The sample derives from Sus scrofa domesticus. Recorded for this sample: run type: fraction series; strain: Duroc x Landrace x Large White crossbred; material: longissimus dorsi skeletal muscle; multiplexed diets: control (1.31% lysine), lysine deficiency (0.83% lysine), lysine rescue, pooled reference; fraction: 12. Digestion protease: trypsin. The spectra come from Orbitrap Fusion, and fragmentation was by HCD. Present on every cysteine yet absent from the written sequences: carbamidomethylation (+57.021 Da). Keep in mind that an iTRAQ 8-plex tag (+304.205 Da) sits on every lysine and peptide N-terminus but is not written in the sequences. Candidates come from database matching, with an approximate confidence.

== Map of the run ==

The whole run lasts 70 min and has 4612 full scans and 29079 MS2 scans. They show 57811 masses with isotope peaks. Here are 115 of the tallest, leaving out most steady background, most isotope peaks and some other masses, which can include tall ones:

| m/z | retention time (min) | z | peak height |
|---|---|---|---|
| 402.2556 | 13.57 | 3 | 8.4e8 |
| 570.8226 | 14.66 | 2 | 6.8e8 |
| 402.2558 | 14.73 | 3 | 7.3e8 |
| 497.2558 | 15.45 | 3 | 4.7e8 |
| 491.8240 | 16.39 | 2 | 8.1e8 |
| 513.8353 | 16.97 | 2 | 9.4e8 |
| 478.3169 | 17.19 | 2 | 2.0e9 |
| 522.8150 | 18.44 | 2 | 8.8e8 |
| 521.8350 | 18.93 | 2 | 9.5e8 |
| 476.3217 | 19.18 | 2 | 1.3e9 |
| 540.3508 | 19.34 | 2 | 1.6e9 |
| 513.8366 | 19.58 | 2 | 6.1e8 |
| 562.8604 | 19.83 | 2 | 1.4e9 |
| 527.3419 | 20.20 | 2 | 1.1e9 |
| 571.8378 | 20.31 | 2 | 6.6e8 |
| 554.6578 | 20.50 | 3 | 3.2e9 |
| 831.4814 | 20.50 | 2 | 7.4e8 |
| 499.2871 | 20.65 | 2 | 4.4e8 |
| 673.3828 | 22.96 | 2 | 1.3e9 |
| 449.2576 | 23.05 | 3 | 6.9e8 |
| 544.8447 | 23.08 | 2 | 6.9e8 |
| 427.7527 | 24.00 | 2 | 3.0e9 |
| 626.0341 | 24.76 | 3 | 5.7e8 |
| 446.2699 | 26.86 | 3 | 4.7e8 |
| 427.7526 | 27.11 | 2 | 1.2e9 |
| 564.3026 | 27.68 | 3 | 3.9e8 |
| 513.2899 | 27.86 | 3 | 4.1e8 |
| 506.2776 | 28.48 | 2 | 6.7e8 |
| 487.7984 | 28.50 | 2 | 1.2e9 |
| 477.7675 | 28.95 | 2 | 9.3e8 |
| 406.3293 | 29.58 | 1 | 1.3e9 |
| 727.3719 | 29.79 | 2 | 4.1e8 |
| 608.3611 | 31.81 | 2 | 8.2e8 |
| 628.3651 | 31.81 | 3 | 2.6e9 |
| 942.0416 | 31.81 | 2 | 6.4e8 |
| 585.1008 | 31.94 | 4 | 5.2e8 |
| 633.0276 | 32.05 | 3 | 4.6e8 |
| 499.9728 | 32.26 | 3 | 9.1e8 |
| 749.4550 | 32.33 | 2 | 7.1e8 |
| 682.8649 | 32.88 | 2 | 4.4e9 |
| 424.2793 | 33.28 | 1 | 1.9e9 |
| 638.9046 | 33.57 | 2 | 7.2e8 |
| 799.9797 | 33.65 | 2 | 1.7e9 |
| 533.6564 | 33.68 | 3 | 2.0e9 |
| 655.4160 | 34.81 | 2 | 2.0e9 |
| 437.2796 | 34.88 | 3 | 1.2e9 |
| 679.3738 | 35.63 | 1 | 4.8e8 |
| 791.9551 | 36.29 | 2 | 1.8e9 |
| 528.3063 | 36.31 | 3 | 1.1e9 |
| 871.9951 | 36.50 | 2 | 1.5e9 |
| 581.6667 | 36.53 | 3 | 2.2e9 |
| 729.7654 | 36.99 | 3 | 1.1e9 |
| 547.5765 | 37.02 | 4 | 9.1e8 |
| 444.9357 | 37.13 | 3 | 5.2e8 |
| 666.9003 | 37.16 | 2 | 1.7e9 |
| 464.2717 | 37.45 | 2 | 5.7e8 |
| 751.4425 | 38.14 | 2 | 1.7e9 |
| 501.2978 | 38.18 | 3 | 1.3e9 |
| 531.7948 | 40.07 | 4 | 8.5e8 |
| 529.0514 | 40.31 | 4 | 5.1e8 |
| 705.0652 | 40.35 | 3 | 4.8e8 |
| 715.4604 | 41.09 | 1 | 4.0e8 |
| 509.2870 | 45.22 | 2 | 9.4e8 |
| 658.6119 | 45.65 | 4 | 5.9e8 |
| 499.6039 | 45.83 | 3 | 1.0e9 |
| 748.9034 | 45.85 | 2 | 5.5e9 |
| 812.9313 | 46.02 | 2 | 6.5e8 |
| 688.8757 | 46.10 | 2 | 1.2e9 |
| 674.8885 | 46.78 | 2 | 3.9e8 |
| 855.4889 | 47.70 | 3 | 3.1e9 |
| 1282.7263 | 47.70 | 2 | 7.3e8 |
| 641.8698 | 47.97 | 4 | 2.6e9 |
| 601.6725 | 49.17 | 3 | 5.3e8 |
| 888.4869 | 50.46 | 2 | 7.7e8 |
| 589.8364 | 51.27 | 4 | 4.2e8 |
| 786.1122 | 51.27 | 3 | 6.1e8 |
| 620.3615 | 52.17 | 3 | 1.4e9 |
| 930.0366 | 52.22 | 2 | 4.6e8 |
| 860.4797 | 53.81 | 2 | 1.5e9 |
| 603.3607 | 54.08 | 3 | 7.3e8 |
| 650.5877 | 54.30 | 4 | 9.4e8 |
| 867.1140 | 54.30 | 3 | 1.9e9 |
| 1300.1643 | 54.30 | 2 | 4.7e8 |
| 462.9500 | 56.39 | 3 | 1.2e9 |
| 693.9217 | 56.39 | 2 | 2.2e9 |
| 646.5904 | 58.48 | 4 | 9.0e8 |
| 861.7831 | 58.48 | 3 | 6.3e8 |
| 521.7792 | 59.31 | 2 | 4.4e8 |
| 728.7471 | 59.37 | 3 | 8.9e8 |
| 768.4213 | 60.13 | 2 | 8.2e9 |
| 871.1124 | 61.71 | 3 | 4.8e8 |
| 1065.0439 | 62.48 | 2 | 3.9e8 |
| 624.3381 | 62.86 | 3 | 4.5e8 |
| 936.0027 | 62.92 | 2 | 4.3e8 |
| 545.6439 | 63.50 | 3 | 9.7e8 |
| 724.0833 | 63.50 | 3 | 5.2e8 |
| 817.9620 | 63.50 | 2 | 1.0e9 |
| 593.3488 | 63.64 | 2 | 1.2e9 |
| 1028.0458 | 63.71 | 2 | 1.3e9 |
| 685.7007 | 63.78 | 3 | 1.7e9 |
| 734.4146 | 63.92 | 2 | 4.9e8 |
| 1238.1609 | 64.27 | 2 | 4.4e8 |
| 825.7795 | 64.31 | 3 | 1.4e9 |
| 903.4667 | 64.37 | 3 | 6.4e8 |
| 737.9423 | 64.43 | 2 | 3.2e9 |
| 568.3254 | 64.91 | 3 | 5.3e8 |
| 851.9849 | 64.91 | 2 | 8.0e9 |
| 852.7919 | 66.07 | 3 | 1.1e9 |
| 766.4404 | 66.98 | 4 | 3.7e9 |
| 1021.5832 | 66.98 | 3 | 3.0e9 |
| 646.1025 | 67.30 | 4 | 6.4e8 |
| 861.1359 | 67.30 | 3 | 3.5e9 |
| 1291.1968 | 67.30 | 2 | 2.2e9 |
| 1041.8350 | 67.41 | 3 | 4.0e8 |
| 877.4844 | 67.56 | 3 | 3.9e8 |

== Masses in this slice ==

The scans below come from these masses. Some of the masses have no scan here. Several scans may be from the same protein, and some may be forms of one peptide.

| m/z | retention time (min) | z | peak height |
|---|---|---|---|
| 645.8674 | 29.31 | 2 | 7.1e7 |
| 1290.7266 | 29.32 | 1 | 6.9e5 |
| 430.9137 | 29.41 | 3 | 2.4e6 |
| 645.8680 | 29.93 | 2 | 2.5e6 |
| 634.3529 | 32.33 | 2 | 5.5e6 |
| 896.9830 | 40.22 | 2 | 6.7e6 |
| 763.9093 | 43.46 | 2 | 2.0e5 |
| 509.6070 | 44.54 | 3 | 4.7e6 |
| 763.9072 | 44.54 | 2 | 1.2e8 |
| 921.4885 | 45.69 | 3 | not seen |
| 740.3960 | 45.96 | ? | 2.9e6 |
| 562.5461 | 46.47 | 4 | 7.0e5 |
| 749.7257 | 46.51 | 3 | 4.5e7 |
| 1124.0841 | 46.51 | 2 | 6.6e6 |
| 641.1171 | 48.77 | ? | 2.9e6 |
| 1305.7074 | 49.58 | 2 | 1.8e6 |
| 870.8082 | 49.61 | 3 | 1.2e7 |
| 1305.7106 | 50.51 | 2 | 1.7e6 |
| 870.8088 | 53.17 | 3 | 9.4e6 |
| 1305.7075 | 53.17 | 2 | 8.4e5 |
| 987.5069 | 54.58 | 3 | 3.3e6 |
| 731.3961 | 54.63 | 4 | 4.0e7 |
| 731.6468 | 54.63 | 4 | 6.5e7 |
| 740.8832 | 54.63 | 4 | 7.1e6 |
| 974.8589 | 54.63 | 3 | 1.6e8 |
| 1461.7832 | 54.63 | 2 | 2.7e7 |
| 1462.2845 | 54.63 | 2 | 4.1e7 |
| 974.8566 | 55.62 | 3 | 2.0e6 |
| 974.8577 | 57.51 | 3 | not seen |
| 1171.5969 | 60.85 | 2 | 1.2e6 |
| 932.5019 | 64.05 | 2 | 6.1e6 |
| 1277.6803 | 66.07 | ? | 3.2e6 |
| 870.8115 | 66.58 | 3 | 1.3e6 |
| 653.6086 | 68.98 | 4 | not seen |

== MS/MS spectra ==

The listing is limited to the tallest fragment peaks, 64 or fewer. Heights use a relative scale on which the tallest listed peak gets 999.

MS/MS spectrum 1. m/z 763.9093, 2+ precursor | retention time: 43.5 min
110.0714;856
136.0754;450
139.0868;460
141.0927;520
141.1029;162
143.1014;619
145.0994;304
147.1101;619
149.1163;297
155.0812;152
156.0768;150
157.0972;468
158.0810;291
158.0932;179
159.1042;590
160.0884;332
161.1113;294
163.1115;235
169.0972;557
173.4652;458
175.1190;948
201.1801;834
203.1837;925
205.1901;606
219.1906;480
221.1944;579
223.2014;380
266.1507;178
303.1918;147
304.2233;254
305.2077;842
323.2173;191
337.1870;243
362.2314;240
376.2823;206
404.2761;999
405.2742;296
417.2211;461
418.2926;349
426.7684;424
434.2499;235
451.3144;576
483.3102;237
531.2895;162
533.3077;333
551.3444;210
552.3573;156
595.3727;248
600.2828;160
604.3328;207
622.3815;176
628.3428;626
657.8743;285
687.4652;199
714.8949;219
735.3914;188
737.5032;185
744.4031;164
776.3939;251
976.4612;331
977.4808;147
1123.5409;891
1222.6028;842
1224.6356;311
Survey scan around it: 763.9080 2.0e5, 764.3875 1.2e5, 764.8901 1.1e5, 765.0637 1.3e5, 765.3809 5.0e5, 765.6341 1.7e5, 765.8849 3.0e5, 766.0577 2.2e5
Proposed peptides:
- VFAENETGLSR (confidence 0.99)
Labelled peaks:
158.0932	y1-NH3
175.1190	y1
376.2823	a1
404.2761	b1
533.3077	y5
551.3444	b2
622.3815	b3
776.3939	y7
976.4612	y9
977.4808	b6-NH3
1123.5409	y10

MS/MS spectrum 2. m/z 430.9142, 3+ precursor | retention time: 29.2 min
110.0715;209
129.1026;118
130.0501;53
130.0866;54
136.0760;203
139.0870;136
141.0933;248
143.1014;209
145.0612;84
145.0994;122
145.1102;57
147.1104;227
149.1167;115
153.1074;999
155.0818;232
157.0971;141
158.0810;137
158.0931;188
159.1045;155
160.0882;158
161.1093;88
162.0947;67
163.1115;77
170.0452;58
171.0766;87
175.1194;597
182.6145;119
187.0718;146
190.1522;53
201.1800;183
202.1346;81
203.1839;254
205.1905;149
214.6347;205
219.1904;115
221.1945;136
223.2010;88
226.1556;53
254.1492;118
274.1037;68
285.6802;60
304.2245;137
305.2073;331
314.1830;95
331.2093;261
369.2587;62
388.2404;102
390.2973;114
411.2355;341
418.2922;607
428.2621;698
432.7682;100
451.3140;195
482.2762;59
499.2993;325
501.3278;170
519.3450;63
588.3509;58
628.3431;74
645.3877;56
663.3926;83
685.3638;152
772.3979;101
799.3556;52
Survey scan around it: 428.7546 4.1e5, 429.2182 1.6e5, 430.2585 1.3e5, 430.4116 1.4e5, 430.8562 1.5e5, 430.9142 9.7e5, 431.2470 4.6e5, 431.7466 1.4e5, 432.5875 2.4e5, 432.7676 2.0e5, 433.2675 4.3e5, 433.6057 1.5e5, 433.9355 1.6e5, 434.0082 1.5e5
Proposed peptides:
- LTSGEAPGVR (confidence 0.99)
Labelled peaks:
158.0931	y1-NH3
175.1194	y1
214.6347	y4++
254.1492	internal-PGV
274.1037	internal-SGE
314.1830	y3-NH3
331.2093	y3
411.2355	y4-NH3
428.2621	y4
482.2762	y5-NH3
499.2993	y5
519.3450	b2
628.3431	y6
645.3877	b4-H2O
663.3926	b4
685.3638	y7
772.3979	y8

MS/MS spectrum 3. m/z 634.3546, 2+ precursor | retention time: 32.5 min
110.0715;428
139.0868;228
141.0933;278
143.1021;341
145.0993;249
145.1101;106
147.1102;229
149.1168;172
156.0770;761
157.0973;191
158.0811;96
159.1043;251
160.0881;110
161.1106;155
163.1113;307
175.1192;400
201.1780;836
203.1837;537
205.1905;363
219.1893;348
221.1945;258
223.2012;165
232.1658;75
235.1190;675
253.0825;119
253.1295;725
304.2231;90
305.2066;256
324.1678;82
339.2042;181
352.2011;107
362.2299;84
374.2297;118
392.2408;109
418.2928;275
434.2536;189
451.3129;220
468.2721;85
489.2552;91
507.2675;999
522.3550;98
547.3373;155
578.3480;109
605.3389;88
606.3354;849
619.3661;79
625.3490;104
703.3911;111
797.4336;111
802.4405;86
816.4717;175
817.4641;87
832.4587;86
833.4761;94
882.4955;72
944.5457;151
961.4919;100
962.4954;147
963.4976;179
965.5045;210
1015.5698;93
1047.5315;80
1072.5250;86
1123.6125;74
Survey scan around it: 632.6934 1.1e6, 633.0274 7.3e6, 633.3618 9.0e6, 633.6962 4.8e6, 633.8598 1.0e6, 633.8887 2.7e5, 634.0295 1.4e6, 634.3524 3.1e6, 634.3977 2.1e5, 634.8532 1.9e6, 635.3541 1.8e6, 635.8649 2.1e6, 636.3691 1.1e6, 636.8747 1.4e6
Proposed peptides:
- SDVPIQAPH (confidence 0.90)
Labelled peaks:
110.0715	Imm-H
156.0770	y1
235.1190	y2-H2O
253.1295	y2
324.1678	y3
339.2042	internal-PIQ
392.2408	b1
489.2552	b2-H2O
507.2675	b2
578.3480	a3
606.3354	b3
625.3490	prec-H2O++
703.3911	b4
816.4717	b5
944.5457	b6
1015.5698	b7

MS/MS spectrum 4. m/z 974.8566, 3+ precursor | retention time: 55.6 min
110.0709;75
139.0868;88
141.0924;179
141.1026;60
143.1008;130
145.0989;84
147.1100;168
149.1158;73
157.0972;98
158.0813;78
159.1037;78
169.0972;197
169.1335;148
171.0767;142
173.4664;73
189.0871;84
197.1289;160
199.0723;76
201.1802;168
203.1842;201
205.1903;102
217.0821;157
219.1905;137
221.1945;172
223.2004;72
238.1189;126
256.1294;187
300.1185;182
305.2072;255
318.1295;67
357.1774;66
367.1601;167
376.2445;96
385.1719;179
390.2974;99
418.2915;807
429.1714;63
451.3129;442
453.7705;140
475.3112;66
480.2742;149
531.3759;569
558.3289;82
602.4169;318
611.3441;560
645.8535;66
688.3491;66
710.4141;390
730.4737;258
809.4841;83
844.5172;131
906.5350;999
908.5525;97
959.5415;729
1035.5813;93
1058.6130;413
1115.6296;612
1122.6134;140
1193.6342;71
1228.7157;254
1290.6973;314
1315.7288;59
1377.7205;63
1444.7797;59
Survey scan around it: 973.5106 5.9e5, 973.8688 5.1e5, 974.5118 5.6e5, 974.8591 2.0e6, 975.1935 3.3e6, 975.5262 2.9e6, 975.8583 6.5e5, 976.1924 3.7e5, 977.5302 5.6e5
Proposed peptides:
- IIAQNDVGLSETSPASEPVVCK (confidence 0.99)
Labelled peaks:
141.1026	internal-PA-CO
157.0972	internal-VG
169.0972	internal-PA
169.1335	internal-PV-CO
171.0767	internal-TS-H2O
189.0871	internal-TS
197.1289	internal-PV
199.0723	internal-SE-H2O
217.0821	internal-SE
238.1189	internal-SPA-H2O
256.1294	internal-SPA
300.1185	internal-SET-H2O
318.1295	internal-SET
357.1774	internal-TSPA
385.1719	internal-PASE
390.2974	a1
418.2915	b1
429.1714	internal-AQND
451.3129	y1
453.7705	y5++
531.3759	b2
602.4169	b3
611.3441	y2
645.8535	y9++
710.4141	y3
730.4737	b4
809.4841	y4
844.5172	b5
906.5350	y5
959.5415	b6
1035.5813	y6
1058.6130	b7
1115.6296	b8
1122.6134	y7
1193.6342	y8
1228.7157	b9
1290.6973	y9
1315.7288	b10
1377.7205	y10
1444.7797	b11

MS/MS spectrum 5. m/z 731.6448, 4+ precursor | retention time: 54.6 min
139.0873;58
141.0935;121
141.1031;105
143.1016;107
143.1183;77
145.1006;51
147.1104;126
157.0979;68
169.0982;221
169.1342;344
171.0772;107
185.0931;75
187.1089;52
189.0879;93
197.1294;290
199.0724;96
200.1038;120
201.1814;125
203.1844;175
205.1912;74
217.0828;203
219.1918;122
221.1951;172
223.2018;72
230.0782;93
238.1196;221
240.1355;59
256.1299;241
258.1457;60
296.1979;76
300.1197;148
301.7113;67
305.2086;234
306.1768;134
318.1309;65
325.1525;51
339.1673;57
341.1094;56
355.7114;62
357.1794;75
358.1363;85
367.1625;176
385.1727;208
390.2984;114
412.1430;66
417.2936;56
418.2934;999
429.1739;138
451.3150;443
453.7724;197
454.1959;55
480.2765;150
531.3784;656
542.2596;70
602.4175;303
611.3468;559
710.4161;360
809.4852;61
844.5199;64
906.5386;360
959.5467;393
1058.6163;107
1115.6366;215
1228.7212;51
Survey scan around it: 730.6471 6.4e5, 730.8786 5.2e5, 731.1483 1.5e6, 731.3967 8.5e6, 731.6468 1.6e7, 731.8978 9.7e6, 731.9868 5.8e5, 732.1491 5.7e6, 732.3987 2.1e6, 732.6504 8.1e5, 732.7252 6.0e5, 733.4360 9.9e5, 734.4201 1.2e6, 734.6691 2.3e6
Proposed peptides:
- IIAQNDVGLSETSPASEPVVCK picked at isotope +1 (confidence 0.99)
Labelled peaks:
141.1031	internal-PA-CO
157.0979	internal-VG
169.0982	internal-PA
169.1342	internal-PV-CO
171.0772	internal-TS-H2O
185.0931	internal-SP
189.0879	internal-TS
197.1294	internal-PV
199.0724	internal-SE-H2O
200.1038	internal-AQ
217.0828	internal-SE
230.0782	internal-ND
238.1196	internal-SPA-H2O
240.1355	internal-GLS-H2O
256.1299	internal-SPA
258.1457	internal-GLS
296.1979	internal-PVV
300.1197	internal-SET-H2O
306.1768	y2++
318.1309	internal-SET
355.7114	y3++
357.1794	internal-TSPA
358.1363	internal-QND
385.1727	internal-PASE
390.2984	a1
418.2934	b1
429.1739	internal-AQND
451.3150	y1
453.7724	y5++
531.3784	b2
602.4175	b3
611.3468	y2
710.4161	y3
809.4852	y4
844.5199	b5
906.5386	y5
959.5467	b6
1058.6163	b7
1115.6366	b8
1228.7212	b9

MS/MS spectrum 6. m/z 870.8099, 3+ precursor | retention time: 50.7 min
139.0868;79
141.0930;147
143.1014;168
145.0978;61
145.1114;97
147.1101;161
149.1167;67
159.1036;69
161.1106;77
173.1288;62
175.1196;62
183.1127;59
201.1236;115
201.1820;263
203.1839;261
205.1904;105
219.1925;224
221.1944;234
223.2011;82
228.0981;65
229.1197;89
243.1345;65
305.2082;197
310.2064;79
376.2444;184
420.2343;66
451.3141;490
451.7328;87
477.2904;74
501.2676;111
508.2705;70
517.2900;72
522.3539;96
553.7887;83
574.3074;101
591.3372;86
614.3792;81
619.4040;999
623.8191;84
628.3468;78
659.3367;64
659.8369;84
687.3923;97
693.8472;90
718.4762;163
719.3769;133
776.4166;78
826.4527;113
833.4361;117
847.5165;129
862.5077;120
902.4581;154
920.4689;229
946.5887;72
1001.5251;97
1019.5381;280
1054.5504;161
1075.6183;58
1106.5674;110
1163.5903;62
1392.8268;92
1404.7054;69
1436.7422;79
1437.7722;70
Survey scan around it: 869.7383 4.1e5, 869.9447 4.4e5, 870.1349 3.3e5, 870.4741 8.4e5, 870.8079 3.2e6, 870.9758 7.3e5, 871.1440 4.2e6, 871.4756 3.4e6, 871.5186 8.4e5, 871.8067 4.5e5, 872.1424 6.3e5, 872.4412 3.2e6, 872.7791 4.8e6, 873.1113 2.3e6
Proposed peptides:
- ATNQGGSVSGTASLEVEVPAK (confidence 0.99)
Labelled peaks:
173.1288	internal-SL-CO
183.1127	internal-SL-H2O
201.1236	internal-SL
243.1345	internal-LE
305.2082	cleaved tag
310.2064	y3++
376.2444	b1
451.3141	y1
477.2904	b2
522.3539	y2
574.3074	b3-NH3
591.3372	b3
619.4040	y3
718.4762	y4
776.4166	b5
833.4361	b6
847.5165	y5
902.4581	b7-H2O
920.4689	b7
946.5887	y6
1001.5251	b8-H2O
1019.5381	b8
1075.6183	y7
1106.5674	b9
1163.5903	b10
1404.7054	b13-H2O

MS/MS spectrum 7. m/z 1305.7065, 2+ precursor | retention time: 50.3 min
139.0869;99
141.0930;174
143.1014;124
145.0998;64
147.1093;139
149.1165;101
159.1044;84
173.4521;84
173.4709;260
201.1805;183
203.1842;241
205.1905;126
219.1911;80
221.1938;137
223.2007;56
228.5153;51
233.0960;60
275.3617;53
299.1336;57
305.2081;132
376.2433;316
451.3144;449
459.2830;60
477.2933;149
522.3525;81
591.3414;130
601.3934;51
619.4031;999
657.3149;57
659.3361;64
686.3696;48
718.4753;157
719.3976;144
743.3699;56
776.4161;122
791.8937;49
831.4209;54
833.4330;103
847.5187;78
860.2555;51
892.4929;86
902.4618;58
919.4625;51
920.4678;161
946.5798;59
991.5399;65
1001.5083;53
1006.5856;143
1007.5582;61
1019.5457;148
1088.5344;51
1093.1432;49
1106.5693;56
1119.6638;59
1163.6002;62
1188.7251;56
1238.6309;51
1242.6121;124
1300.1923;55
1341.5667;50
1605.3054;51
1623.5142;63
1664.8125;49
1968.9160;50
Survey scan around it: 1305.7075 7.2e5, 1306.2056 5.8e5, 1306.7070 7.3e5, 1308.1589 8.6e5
The same neutral mass as scan 6, in a different charge state and at about the same time. The peaks in common include that scan's b9, b10, y1, y2, y3, y4, y5 and y6.
Proposed peptides:
- ATNQGGSVSGTASLEVEVPAK (confidence 0.99)
Labelled peaks:
376.2433	b1
451.3144	y1
459.2830	b2-H2O
477.2933	b2
522.3525	y2
591.3414	b3
601.3934	y3-H2O
619.4031	y3
718.4753	y4
719.3976	b4
776.4161	b5
833.4330	b6
847.5187	y5
902.4618	b7-H2O
920.4678	b7
946.5798	y6
991.5399	a8
1001.5083	b8-H2O
1019.5457	b8
1106.5693	b9
1163.6002	b10
1188.7251	y8
1664.8125	b15

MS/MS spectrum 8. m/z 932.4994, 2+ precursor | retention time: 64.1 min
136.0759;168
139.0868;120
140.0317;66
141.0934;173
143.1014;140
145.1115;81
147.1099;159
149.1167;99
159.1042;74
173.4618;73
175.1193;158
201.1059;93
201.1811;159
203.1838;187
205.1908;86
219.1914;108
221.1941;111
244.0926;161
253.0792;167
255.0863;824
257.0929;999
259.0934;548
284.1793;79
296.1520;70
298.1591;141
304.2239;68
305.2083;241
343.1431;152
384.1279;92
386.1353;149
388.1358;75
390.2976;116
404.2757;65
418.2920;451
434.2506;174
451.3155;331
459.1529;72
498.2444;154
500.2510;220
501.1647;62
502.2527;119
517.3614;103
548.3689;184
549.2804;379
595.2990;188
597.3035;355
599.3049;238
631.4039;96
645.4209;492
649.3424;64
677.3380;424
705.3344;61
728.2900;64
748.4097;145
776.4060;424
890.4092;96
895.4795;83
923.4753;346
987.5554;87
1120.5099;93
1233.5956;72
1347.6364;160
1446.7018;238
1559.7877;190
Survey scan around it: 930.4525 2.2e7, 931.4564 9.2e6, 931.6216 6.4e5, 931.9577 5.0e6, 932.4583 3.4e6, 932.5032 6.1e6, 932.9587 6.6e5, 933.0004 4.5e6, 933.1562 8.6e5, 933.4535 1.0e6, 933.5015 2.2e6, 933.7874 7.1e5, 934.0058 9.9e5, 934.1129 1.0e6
Proposed peptides:
- IVNLTENAGYYFR (confidence 0.99)
Labelled peaks:
136.0759	Imm-Y
175.1193	y1
390.2976	a1
418.2920	b1
517.3614	b2
631.4039	b3
705.3344	y5
890.4092	y7
923.4753	prec-H2O++
1120.5099	y9
1233.5956	y10
1347.6364	y11
1446.7018	y12

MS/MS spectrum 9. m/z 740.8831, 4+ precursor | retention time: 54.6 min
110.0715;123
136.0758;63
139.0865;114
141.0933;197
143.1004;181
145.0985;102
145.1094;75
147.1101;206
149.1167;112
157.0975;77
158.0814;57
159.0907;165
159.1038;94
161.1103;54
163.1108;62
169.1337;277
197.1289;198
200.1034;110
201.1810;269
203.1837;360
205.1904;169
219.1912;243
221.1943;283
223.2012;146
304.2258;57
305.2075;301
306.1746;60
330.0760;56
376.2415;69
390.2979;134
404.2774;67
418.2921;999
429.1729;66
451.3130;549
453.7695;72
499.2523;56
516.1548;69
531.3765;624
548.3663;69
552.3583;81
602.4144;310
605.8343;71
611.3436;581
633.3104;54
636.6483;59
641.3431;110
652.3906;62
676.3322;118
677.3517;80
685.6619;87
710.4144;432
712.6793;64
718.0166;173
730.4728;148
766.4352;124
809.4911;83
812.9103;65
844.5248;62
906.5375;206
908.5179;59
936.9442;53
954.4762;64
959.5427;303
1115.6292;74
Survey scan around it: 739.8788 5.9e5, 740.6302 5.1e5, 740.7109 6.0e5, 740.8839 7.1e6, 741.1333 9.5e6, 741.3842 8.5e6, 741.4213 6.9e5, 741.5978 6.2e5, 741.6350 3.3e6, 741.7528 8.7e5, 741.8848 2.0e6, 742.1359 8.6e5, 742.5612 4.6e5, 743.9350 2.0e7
Relative to scan 4, the neutral mass is about 37.96 Da heavier. The peaks in common include that scan's b6, b8, y1, y2, y3, y4, y5 and y5++.
Proposed peptides:
- IIAQNDVGLSETSPASEPVVCK with a potassium ion in place of a proton (+37.956 Da) (unlocalised) (confidence 0.90)
Labelled peaks:
157.0975	internal-VG
169.1337	internal-PV-CO
197.1289	internal-PV
200.1034	internal-AQ
306.1746	y2++
390.2979	a1
418.2921	b1
429.1729	internal-AQND
451.3130	y1
453.7695	y5++
531.3765	b2
602.4144	b3
611.3436	y2
710.4144	y3
730.4728	b4
809.4911	y4
844.5248	b5
906.5375	y5
959.5427	b6
1115.6292	b8

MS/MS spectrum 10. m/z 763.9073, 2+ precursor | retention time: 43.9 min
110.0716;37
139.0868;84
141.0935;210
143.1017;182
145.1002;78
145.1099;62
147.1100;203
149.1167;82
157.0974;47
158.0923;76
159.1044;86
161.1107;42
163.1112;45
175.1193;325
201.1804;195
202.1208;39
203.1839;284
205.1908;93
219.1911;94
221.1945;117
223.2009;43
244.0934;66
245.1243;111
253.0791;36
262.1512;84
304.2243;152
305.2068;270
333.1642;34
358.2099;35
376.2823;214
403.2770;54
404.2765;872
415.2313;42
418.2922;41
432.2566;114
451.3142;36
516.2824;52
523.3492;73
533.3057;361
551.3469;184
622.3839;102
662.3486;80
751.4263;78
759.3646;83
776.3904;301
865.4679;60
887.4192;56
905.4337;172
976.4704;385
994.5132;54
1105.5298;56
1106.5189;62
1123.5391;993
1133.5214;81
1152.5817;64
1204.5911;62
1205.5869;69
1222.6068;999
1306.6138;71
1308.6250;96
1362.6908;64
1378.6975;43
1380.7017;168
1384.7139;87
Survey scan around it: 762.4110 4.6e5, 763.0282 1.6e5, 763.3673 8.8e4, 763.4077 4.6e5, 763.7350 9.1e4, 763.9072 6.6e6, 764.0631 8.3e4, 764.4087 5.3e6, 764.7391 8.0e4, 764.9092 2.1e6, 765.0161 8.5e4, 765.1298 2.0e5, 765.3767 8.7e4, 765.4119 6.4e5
Same precursor as scan 1 and at about the same time. Recurring here: that scan's b1, b2, b3, y1, y5, y7, y9 and y10.
Proposed peptides:
- VFAENETGLSR (confidence 0.99)
Labelled peaks:
158.0923	y1-NH3
175.1193	y1
244.0934	internal-EN
245.1243	y2-NH3
262.1512	y2
358.2099	y3-NH3
376.2823	a1
404.2765	b1
415.2313	y4-NH3
432.2566	y4
516.2824	y5-NH3
523.3492	a2
533.3057	y5
551.3469	b2
622.3839	b3
662.3486	y6
751.4263	b4
759.3646	y7-NH3
776.3904	y7
865.4679	b5
887.4192	y8-H2O
905.4337	y8
976.4704	y9
994.5132	b6
1105.5298	y10-H2O
1106.5189	y10-NH3
1123.5391	y10
1152.5817	b8

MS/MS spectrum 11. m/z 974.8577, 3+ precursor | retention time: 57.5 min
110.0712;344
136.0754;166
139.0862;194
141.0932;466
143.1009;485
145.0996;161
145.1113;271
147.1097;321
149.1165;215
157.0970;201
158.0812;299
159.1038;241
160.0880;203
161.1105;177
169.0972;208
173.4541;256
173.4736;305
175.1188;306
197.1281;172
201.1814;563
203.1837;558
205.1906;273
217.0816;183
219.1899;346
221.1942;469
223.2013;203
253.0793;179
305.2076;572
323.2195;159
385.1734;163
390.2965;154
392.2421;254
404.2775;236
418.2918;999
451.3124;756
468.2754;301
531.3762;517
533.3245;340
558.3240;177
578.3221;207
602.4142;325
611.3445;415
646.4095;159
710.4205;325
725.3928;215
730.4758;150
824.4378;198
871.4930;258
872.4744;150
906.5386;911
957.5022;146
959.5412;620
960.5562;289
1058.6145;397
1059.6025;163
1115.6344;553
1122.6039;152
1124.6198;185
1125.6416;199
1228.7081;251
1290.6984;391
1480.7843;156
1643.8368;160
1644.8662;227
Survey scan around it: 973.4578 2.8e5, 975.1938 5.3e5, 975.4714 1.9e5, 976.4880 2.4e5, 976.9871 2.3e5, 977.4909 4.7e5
Same precursor as scan 4, but 2 min later. The peaks in common include that scan's b8, b9, y1, y2, y3, y5, y7 and y9.
Proposed peptides:
- IIAQNDVGLSETSPASEPVVCK (confidence 0.99)
Labelled peaks:
390.2965	a1
418.2918	b1
451.3124	y1
531.3762	b2
602.4142	b3
611.3445	y2
710.4205	y3
730.4758	b4
906.5386	y5
959.5412	b6
1058.6145	b7
1115.6344	b8
1122.6039	y7
1228.7081	b9
1290.6984	y9

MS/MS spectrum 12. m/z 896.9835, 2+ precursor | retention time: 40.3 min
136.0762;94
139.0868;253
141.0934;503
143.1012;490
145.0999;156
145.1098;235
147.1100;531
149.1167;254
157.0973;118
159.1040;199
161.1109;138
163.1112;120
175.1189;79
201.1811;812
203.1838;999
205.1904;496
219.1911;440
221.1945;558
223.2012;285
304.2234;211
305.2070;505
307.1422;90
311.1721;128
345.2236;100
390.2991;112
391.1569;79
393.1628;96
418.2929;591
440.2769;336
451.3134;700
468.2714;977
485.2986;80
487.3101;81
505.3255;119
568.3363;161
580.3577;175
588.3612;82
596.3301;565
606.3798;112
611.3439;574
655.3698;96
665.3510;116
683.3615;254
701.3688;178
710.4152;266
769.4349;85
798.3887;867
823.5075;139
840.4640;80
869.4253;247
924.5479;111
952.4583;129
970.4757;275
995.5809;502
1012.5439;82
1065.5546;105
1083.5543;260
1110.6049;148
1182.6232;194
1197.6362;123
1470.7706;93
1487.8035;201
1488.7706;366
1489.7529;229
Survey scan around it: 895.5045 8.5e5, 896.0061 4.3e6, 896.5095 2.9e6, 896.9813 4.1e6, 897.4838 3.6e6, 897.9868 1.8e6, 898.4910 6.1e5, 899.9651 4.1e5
Proposed peptides:
- YQSN(+0.98)ATLVCK (confidence 0.99)
Labelled peaks:
136.0762	Imm-Y
440.2769	a1
451.3134	y1
468.2714	b1
568.3363	a2
596.3301	b2
611.3439	y2
655.3698	a3
665.3510	b3-H2O
683.3615	b3
710.4152	y3
798.3887	b4
869.4253	b5
924.5479	y5
952.4583	b6-H2O
970.4757	b6
995.5809	y6
1083.5543	b7
1110.6049	y7
1182.6232	b8
1197.6362	y8

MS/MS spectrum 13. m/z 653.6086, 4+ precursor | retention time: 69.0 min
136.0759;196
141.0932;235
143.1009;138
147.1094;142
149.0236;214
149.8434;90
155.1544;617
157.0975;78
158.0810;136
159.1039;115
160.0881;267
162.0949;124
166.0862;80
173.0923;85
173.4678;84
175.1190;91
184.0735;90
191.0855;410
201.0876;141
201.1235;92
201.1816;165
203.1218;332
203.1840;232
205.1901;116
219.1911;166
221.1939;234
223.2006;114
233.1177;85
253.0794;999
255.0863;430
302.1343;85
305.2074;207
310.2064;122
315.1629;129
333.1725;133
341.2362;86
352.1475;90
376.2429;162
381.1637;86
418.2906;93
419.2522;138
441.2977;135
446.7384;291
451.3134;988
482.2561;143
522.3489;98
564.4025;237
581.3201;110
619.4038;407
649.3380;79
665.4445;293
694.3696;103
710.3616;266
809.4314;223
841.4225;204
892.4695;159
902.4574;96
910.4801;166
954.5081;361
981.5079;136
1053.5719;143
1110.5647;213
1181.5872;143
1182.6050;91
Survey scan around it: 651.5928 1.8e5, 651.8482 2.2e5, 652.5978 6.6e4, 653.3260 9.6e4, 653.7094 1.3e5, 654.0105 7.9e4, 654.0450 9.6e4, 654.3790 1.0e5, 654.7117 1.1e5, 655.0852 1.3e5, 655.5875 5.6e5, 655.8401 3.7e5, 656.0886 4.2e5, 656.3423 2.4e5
Proposed peptides:
- ATNQGGSVSGTASLEVEVPAK picked at isotope +1 (confidence 0.60)
Labelled peaks:
305.2074	cleaved tag
310.2064	y3++
376.2429	b1
451.3134	y1
522.3489	y2
619.4038	y3
902.4574	b7-H2O

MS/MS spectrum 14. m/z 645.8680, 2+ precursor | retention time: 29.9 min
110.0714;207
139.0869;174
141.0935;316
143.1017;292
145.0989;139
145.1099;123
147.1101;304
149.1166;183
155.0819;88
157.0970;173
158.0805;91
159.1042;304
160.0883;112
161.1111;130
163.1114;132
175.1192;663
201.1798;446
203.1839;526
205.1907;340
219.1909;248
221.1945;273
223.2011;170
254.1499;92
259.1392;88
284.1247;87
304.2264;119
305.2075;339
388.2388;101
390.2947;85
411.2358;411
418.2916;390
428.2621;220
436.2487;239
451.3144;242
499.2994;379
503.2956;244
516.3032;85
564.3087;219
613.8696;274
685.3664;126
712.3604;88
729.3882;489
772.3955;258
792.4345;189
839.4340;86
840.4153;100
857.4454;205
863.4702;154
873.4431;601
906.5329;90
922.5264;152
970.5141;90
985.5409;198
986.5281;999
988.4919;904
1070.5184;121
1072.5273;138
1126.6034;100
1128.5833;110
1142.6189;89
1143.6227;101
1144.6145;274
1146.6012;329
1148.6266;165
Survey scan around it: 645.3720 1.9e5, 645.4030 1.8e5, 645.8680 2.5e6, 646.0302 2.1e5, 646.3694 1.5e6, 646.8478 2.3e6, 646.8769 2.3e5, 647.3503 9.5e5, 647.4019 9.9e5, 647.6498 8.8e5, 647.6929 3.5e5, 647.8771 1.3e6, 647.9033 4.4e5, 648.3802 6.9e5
Same neutral mass as scan 2, in a different charge state. Shared peaks include scan 2's y1, y4, y5, y7 and y8.
Proposed peptides:
- LTSGEAPGVR (confidence 0.99)
Labelled peaks:
175.1192	y1
254.1499	internal-PGV
411.2358	y4-NH3
428.2621	y4
499.2994	y5
685.3664	y7
772.3955	y8
792.4345	b5
863.4702	b6
873.4431	y9

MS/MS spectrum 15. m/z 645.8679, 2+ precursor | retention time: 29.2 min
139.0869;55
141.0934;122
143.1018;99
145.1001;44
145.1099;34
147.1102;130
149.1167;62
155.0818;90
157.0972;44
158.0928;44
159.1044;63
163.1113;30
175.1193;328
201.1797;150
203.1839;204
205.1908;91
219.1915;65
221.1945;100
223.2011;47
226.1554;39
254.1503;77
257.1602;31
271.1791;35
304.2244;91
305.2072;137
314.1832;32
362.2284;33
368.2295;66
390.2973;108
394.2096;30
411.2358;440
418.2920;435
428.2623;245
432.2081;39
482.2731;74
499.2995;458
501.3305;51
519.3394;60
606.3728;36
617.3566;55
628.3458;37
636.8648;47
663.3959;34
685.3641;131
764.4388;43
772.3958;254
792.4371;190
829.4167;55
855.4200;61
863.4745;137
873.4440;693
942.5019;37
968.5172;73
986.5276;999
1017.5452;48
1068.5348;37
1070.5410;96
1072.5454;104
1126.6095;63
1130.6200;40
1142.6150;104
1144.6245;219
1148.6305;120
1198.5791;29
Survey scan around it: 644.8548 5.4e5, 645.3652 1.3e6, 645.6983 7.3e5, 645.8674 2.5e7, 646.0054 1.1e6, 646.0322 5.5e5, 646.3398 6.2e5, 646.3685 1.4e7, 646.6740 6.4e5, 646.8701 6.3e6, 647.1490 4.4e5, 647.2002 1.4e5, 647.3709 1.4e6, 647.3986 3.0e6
The same precursor as scan 14. The peaks in common include that scan's b5, b6, y1, y4, y5, y7, y8 and y9.
Proposed peptides:
- LTSGEAPGVR (confidence 0.99)
Labelled peaks:
155.0818	internal-PG
157.0972	internal-GV
158.0928	y1-NH3
175.1193	y1
254.1503	internal-PGV
257.1602	y2-NH3
314.1832	y3-NH3
390.2973	a1
411.2358	y4-NH3
418.2920	b1
428.2623	y4
482.2731	y5-NH3
499.2995	y5
501.3305	b2-H2O
519.3394	b2
606.3728	b3
628.3458	y6
636.8648	prec-H2O++
663.3959	b4
685.3641	y7
772.3958	y8
792.4371	b5
855.4200	y9-H2O
863.4745	b6
873.4440	y9
942.5019	b7-H2O
1017.5452	b8

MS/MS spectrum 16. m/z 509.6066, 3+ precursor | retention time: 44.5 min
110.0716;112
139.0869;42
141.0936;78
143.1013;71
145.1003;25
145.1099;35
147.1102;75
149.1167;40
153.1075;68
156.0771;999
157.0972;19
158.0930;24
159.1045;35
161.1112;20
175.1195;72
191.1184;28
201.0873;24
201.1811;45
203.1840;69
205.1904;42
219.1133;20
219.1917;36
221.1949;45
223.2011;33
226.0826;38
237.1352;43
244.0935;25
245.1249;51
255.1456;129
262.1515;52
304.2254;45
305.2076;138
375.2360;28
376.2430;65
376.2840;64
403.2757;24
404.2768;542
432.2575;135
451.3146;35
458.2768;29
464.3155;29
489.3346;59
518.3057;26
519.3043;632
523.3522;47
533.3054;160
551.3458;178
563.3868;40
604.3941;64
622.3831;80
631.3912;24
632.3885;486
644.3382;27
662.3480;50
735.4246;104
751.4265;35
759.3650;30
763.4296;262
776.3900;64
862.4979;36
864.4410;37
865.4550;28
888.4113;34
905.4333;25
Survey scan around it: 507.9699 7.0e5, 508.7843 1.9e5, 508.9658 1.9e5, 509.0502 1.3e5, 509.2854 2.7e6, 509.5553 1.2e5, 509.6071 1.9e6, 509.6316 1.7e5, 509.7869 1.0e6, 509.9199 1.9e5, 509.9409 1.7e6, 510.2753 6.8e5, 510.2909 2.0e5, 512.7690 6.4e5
Same neutral mass as scan 10, in a different charge state. Recurring here: scan 10's b4, y1, y2, y4, y5, y6, y7 and y8.
Proposed peptides:
- VFAENETGLSR (confidence 0.99)
Labelled peaks:
158.0930	y1-NH3
175.1195	y1
245.1249	y2-NH3
262.1515	y2
375.2360	y3
376.2840	a1
404.2768	b1
432.2575	y4
523.3522	a2
533.3054	y5
551.3458	b2
622.3831	b3
644.3382	y6-H2O
662.3480	y6
751.4265	b4
759.3650	y7-NH3
776.3900	y7
888.4113	y8-NH3
905.4333	y8

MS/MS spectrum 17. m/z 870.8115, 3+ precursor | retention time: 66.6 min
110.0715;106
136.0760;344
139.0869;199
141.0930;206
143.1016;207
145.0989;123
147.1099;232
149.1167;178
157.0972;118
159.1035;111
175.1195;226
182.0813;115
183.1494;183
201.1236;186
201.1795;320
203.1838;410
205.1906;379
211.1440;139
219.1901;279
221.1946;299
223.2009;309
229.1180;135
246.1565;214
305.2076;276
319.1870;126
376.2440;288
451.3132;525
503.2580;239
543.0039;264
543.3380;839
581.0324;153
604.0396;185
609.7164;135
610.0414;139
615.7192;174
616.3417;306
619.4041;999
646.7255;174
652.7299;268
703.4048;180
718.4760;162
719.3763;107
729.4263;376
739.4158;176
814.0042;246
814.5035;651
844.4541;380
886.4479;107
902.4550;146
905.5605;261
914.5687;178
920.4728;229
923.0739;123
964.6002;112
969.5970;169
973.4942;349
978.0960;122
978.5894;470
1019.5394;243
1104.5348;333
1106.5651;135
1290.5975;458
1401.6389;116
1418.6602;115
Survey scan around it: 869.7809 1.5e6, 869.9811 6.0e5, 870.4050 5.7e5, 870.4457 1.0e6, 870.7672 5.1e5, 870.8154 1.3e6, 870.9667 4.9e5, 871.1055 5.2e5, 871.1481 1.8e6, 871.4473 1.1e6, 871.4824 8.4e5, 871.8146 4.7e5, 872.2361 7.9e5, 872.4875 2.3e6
Same precursor as scan 6, but 16 min later. Shared peaks include that scan's b1, b7, b8, b9, y1, y3 and y4.
Proposed peptides:
- ATNQGGSVSGTASLEVEVPAK (confidence 0.90)
Labelled peaks:
376.2440	b1
451.3132	y1
619.4041	y3
718.4760	y4
902.4550	b7-H2O
920.4728	b7
1019.5394	b8
1106.5651	b9

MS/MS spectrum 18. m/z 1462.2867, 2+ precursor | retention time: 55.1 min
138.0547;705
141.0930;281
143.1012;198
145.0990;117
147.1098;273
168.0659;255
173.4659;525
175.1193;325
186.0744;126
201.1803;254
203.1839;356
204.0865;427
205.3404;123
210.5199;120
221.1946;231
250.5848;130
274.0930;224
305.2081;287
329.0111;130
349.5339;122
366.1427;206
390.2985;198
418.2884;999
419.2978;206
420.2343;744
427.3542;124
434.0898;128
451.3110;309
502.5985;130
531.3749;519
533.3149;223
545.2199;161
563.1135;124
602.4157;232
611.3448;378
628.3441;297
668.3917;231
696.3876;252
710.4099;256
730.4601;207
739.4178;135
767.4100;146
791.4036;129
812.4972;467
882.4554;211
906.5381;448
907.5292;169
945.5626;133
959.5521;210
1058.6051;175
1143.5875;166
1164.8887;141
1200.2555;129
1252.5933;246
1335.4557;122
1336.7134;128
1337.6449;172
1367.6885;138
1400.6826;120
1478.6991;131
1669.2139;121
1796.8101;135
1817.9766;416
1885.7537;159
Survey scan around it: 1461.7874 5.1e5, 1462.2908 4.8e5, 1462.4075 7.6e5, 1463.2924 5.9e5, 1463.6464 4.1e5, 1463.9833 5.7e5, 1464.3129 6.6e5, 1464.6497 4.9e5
Proposed peptides:
- IIAQNDVGLSETSPASEPVVCK picked at isotope +1 (confidence 0.90)
Labelled peaks:
305.2081	cleaved tag
390.2985	a1
418.2884	b1
451.3110	y1
531.3749	b2
602.4157	b3
611.3448	y2
710.4099	y3
730.4601	b4
906.5381	y5
959.5521	b6
1058.6051	b7

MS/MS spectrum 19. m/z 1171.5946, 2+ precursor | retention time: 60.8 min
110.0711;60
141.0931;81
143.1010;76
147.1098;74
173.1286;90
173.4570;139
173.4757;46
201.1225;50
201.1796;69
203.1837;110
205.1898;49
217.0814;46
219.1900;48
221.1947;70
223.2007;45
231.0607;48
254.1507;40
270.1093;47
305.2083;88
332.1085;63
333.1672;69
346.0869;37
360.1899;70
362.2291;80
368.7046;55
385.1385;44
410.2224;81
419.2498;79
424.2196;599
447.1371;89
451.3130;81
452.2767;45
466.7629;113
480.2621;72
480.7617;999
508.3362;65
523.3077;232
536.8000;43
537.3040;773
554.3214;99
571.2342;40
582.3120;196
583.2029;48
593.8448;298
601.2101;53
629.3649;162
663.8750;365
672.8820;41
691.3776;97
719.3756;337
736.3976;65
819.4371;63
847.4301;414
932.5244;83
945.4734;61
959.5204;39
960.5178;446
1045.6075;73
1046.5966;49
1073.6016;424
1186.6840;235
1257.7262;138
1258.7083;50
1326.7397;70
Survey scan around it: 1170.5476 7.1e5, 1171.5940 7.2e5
Proposed peptides:
- GGYHQLIIASVTDDDATVY (confidence 0.99)
Labelled peaks:
110.0711	Imm-H
332.1085	internal-TDD
346.0869	internal-DDD
362.2291	b1
419.2498	b2
447.1371	internal-TDDD
554.3214	a3
582.3120	b3
629.3649	b9++
663.8750	b10-H2O++
672.8820	b10++
691.3776	a4
719.3756	b4
819.4371	a5
847.4301	b5
932.5244	a6
945.4734	b15++
960.5178	b6
1045.6075	a7
1073.6016	b7
1186.6840	b8
1257.7262	b9
1326.7397	b10-H2O

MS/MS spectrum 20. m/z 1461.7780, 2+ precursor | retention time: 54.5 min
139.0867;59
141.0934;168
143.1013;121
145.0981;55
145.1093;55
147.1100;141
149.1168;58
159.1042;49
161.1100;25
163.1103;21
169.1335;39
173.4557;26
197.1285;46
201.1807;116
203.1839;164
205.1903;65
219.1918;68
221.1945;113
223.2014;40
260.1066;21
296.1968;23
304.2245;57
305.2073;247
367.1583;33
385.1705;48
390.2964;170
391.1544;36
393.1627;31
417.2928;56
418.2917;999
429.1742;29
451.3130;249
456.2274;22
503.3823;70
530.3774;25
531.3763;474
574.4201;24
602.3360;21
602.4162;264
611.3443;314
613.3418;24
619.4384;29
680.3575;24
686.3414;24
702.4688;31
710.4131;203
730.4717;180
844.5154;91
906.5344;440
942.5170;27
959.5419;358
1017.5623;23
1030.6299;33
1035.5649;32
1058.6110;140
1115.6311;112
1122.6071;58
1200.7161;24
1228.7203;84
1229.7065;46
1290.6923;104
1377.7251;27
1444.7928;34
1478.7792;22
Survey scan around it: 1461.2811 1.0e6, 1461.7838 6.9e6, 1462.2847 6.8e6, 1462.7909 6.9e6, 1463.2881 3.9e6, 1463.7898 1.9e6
The same neutral mass as scan 4, in a different charge state. Shared peaks include that scan's y1, y2, y3, y5, y6, y7, y9 and y10.
Proposed peptides:
- IIAQNDVGLSETSPASEPVVCK (confidence 0.99)
Labelled peaks:
169.1335	internal-PV-CO
197.1285	internal-PV
260.1066	internal-VC
296.1968	internal-PVV
385.1705	internal-PASE
390.2964	a1
418.2917	b1
451.3130	y1
456.2274	internal-PVVC
503.3823	a2
531.3763	b2
574.4201	a3
602.4162	b3
611.3443	y2
710.4131	y3
730.4717	b4
844.5154	b5
906.5344	y5
942.5170	b6-NH3
959.5419	b6
1017.5623	y6-H2O
1035.5649	y6
1058.6110	b7
1115.6311	b8
1122.6071	y7
1200.7161	a9
1228.7203	b9
1290.6923	y9
1377.7251	y10
1444.7928	b11
1478.7792	y11

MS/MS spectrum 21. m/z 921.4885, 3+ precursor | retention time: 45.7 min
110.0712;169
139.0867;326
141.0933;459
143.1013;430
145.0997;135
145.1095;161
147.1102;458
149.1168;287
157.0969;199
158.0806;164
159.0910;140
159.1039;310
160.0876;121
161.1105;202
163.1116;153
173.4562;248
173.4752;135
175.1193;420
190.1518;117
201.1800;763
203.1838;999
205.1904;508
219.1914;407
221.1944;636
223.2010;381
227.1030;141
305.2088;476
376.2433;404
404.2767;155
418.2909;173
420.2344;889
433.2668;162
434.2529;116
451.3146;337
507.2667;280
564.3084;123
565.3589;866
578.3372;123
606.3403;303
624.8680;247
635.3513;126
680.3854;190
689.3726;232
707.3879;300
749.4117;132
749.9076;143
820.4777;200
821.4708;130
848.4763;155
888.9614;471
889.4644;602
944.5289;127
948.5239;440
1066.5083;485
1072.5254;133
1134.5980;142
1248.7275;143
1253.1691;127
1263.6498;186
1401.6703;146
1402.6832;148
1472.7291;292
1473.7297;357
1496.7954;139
Proposed peptides:
- DSVTLQWEKPECDGGK picked at isotope +1 (confidence 0.99)
Labelled peaks:
159.0910	Imm-W
305.2088	cleaved tag
420.2344	b1
451.3146	y1
507.2667	b2
565.3589	y3
578.3372	a3
606.3403	b3
680.3854	y4
689.3726	b4-H2O
707.3879	b4
749.9076	y8++
820.4777	b5
848.4763	b9++
948.5239	b6
1066.5083	y7
1134.5980	b7
1263.6498	b8

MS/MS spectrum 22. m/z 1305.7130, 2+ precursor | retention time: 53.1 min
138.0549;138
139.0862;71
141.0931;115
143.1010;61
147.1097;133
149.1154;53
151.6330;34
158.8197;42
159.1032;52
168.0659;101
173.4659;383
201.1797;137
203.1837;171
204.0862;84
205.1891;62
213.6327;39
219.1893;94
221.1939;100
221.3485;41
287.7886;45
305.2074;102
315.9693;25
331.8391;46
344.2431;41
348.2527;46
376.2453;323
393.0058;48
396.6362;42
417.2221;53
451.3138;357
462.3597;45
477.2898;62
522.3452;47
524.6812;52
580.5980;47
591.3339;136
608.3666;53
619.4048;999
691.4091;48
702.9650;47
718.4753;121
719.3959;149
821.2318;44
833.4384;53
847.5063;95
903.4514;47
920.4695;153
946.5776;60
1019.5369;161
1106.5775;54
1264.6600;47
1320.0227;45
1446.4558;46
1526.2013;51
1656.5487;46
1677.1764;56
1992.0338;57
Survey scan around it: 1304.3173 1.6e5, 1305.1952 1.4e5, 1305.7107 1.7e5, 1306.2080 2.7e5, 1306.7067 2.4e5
The same neutral mass as scan 17, at another charge, but 13 min earlier. The peaks in common include that scan's b1, b7, b8, b9, y1, y3 and y4.
Proposed peptides:
- ATNQGGSVSGTASLEVEVPAK (confidence 0.99)
Labelled peaks:
348.2527	a1
376.2453	b1
451.3138	y1
477.2898	b2
522.3452	y2
591.3339	b3
619.4048	y3
718.4753	y4
719.3959	b4
833.4384	b6
847.5063	y5
903.4514	b7-NH3
920.4695	b7
946.5776	y6
1019.5369	b8
1106.5775	b9
1264.6600	b11
1992.0338	b18

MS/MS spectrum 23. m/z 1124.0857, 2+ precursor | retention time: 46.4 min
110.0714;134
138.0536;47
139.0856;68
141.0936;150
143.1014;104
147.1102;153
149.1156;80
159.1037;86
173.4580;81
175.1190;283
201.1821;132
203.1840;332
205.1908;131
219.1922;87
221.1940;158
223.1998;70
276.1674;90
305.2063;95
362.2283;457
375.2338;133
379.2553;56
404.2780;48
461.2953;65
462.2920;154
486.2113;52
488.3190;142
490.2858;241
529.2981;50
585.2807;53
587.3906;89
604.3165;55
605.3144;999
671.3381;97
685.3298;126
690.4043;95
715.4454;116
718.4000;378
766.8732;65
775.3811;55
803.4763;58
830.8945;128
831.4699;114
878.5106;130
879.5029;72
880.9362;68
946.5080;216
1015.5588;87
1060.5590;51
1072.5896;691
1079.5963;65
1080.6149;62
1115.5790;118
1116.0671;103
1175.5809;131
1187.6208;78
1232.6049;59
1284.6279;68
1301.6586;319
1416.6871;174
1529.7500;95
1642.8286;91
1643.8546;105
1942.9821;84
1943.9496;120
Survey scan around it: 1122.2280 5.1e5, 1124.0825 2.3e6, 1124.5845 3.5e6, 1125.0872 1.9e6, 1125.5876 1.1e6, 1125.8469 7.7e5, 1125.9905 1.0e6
Proposed peptides:
- GQDLIDNN(+0.98)GHYQVIVTR (confidence 0.99)
Labelled peaks:
110.0714	Imm-H
175.1190	y1
276.1674	y2
362.2283	b1
375.2338	y3
462.2920	a2
486.2113	internal-GHYQ
488.3190	y4
490.2858	b2
587.3906	y5
605.3144	b3
685.3298	b10++
690.4043	a4
715.4454	y6
718.4000	b4
766.8732	b11++
830.8945	b12++
878.5106	y7
946.5080	b6
1015.5588	y8
1060.5590	b7
1072.5896	y9
1115.5790	prec-NH3++
1175.5809	b8
1187.6208	y10
1232.6049	b9
1284.6279	y11-NH3
1301.6586	y11
1416.6871	y12
1529.7500	y13
1642.8286	y14

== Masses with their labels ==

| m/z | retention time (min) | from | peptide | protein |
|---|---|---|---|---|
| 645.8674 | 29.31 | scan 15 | LTSGEAPGVR | Titin (A0A480SN35) |
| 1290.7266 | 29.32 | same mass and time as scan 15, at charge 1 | LTSGEAPGVR | Titin (A0A480SN35) |
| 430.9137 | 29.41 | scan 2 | LTSGEAPGVR | Titin (A0A480SN35) |
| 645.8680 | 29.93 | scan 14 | LTSGEAPGVR | Titin (A0A480SN35) |
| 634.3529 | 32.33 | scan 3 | SDVPIQAPH | Titin (A0A480SN35) |
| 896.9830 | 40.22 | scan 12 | YQSN(+0.98)ATLVCK | Titin (A0A480SN35) |
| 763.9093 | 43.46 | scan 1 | VFAENETGLSR | Titin (A0A480SN35) |
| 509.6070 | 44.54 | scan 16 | VFAENETGLSR | Titin (A0A480SN35) |
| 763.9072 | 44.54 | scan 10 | VFAENETGLSR | Titin (A0A480SN35) |
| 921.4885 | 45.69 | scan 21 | DSVTLQWEKPECDGGK picked at isotope +1 | Titin (A0A480SN35) |
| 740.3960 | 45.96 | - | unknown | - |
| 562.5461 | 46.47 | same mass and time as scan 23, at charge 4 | GQDLIDNN(+0.98)GHYQVIVTR | Titin (A0A480SN35) |
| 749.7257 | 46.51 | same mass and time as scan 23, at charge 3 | GQDLIDNN(+0.98)GHYQVIVTR | Titin (A0A480SN35) |
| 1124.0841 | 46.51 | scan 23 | GQDLIDNN(+0.98)GHYQVIVTR | Titin (A0A480SN35) |
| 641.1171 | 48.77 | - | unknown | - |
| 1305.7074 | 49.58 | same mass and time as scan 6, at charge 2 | ATNQGGSVSGTASLEVEVPAK | Titin (A0A480SN35) |
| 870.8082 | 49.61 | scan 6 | ATNQGGSVSGTASLEVEVPAK | Titin (A0A480SN35) |
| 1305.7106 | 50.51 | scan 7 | ATNQGGSVSGTASLEVEVPAK | Titin (A0A480SN35) |
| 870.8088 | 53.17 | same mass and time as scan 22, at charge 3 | ATNQGGSVSGTASLEVEVPAK | Titin (A0A480SN35) |
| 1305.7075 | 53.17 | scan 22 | ATNQGGSVSGTASLEVEVPAK | Titin (A0A480SN35) |
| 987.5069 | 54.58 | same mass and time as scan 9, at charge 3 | IIAQNDVGLSETSPASEPVVCK with a potassium ion in place of a proton (+37.956 Da) (unlocalised) | Titin (A0A480SN35) |
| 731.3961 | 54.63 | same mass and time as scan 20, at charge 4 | IIAQNDVGLSETSPASEPVVCK | Titin (A0A480SN35) |
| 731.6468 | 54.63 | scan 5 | IIAQNDVGLSETSPASEPVVCK picked at isotope +1 | Titin (A0A480SN35) |
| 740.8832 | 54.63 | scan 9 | IIAQNDVGLSETSPASEPVVCK with a potassium ion in place of a proton (+37.956 Da) (unlocalised) | Titin (A0A480SN35) |
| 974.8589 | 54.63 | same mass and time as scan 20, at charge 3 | IIAQNDVGLSETSPASEPVVCK | Titin (A0A480SN35) |
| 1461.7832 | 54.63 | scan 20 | IIAQNDVGLSETSPASEPVVCK | Titin (A0A480SN35) |
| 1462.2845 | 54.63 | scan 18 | IIAQNDVGLSETSPASEPVVCK picked at isotope +1 | Titin (A0A480SN35) |
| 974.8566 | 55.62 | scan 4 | IIAQNDVGLSETSPASEPVVCK | Titin (A0A480SN35) |
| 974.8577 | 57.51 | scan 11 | IIAQNDVGLSETSPASEPVVCK | Titin (A0A480SN35) |
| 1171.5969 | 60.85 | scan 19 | GGYHQLIIASVTDDDATVY | Titin (A0A480SN35) |
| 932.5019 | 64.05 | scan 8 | IVNLTENAGYYFR | Titin (A0A480SN35) |
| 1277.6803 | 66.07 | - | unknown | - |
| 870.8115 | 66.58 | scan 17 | ATNQGGSVSGTASLEVEVPAK | Titin (A0A480SN35) |
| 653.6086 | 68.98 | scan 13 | ATNQGGSVSGTASLEVEVPAK picked at isotope +1 (uncertain) | Titin (A0A480SN35), if the peptide is right |

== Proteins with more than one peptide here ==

- Scans 1, 2, 3, 4, 5, 6, 7, 8, 9, 10, 11, 12, 14, 15, 16, 17, 18, 19, 20, 21, 22 and 23: 10 peptides of Titin (A0A480SN35). These scans cover residues 25179-25200, 25220-25235, 25280-25290, 25302-25311, 25560-25572, 25696-25704, 25716-25725, 25757-25775, 25779-25799 and 25839-25855 of its 28113 residues. Scan 13 may belong here too.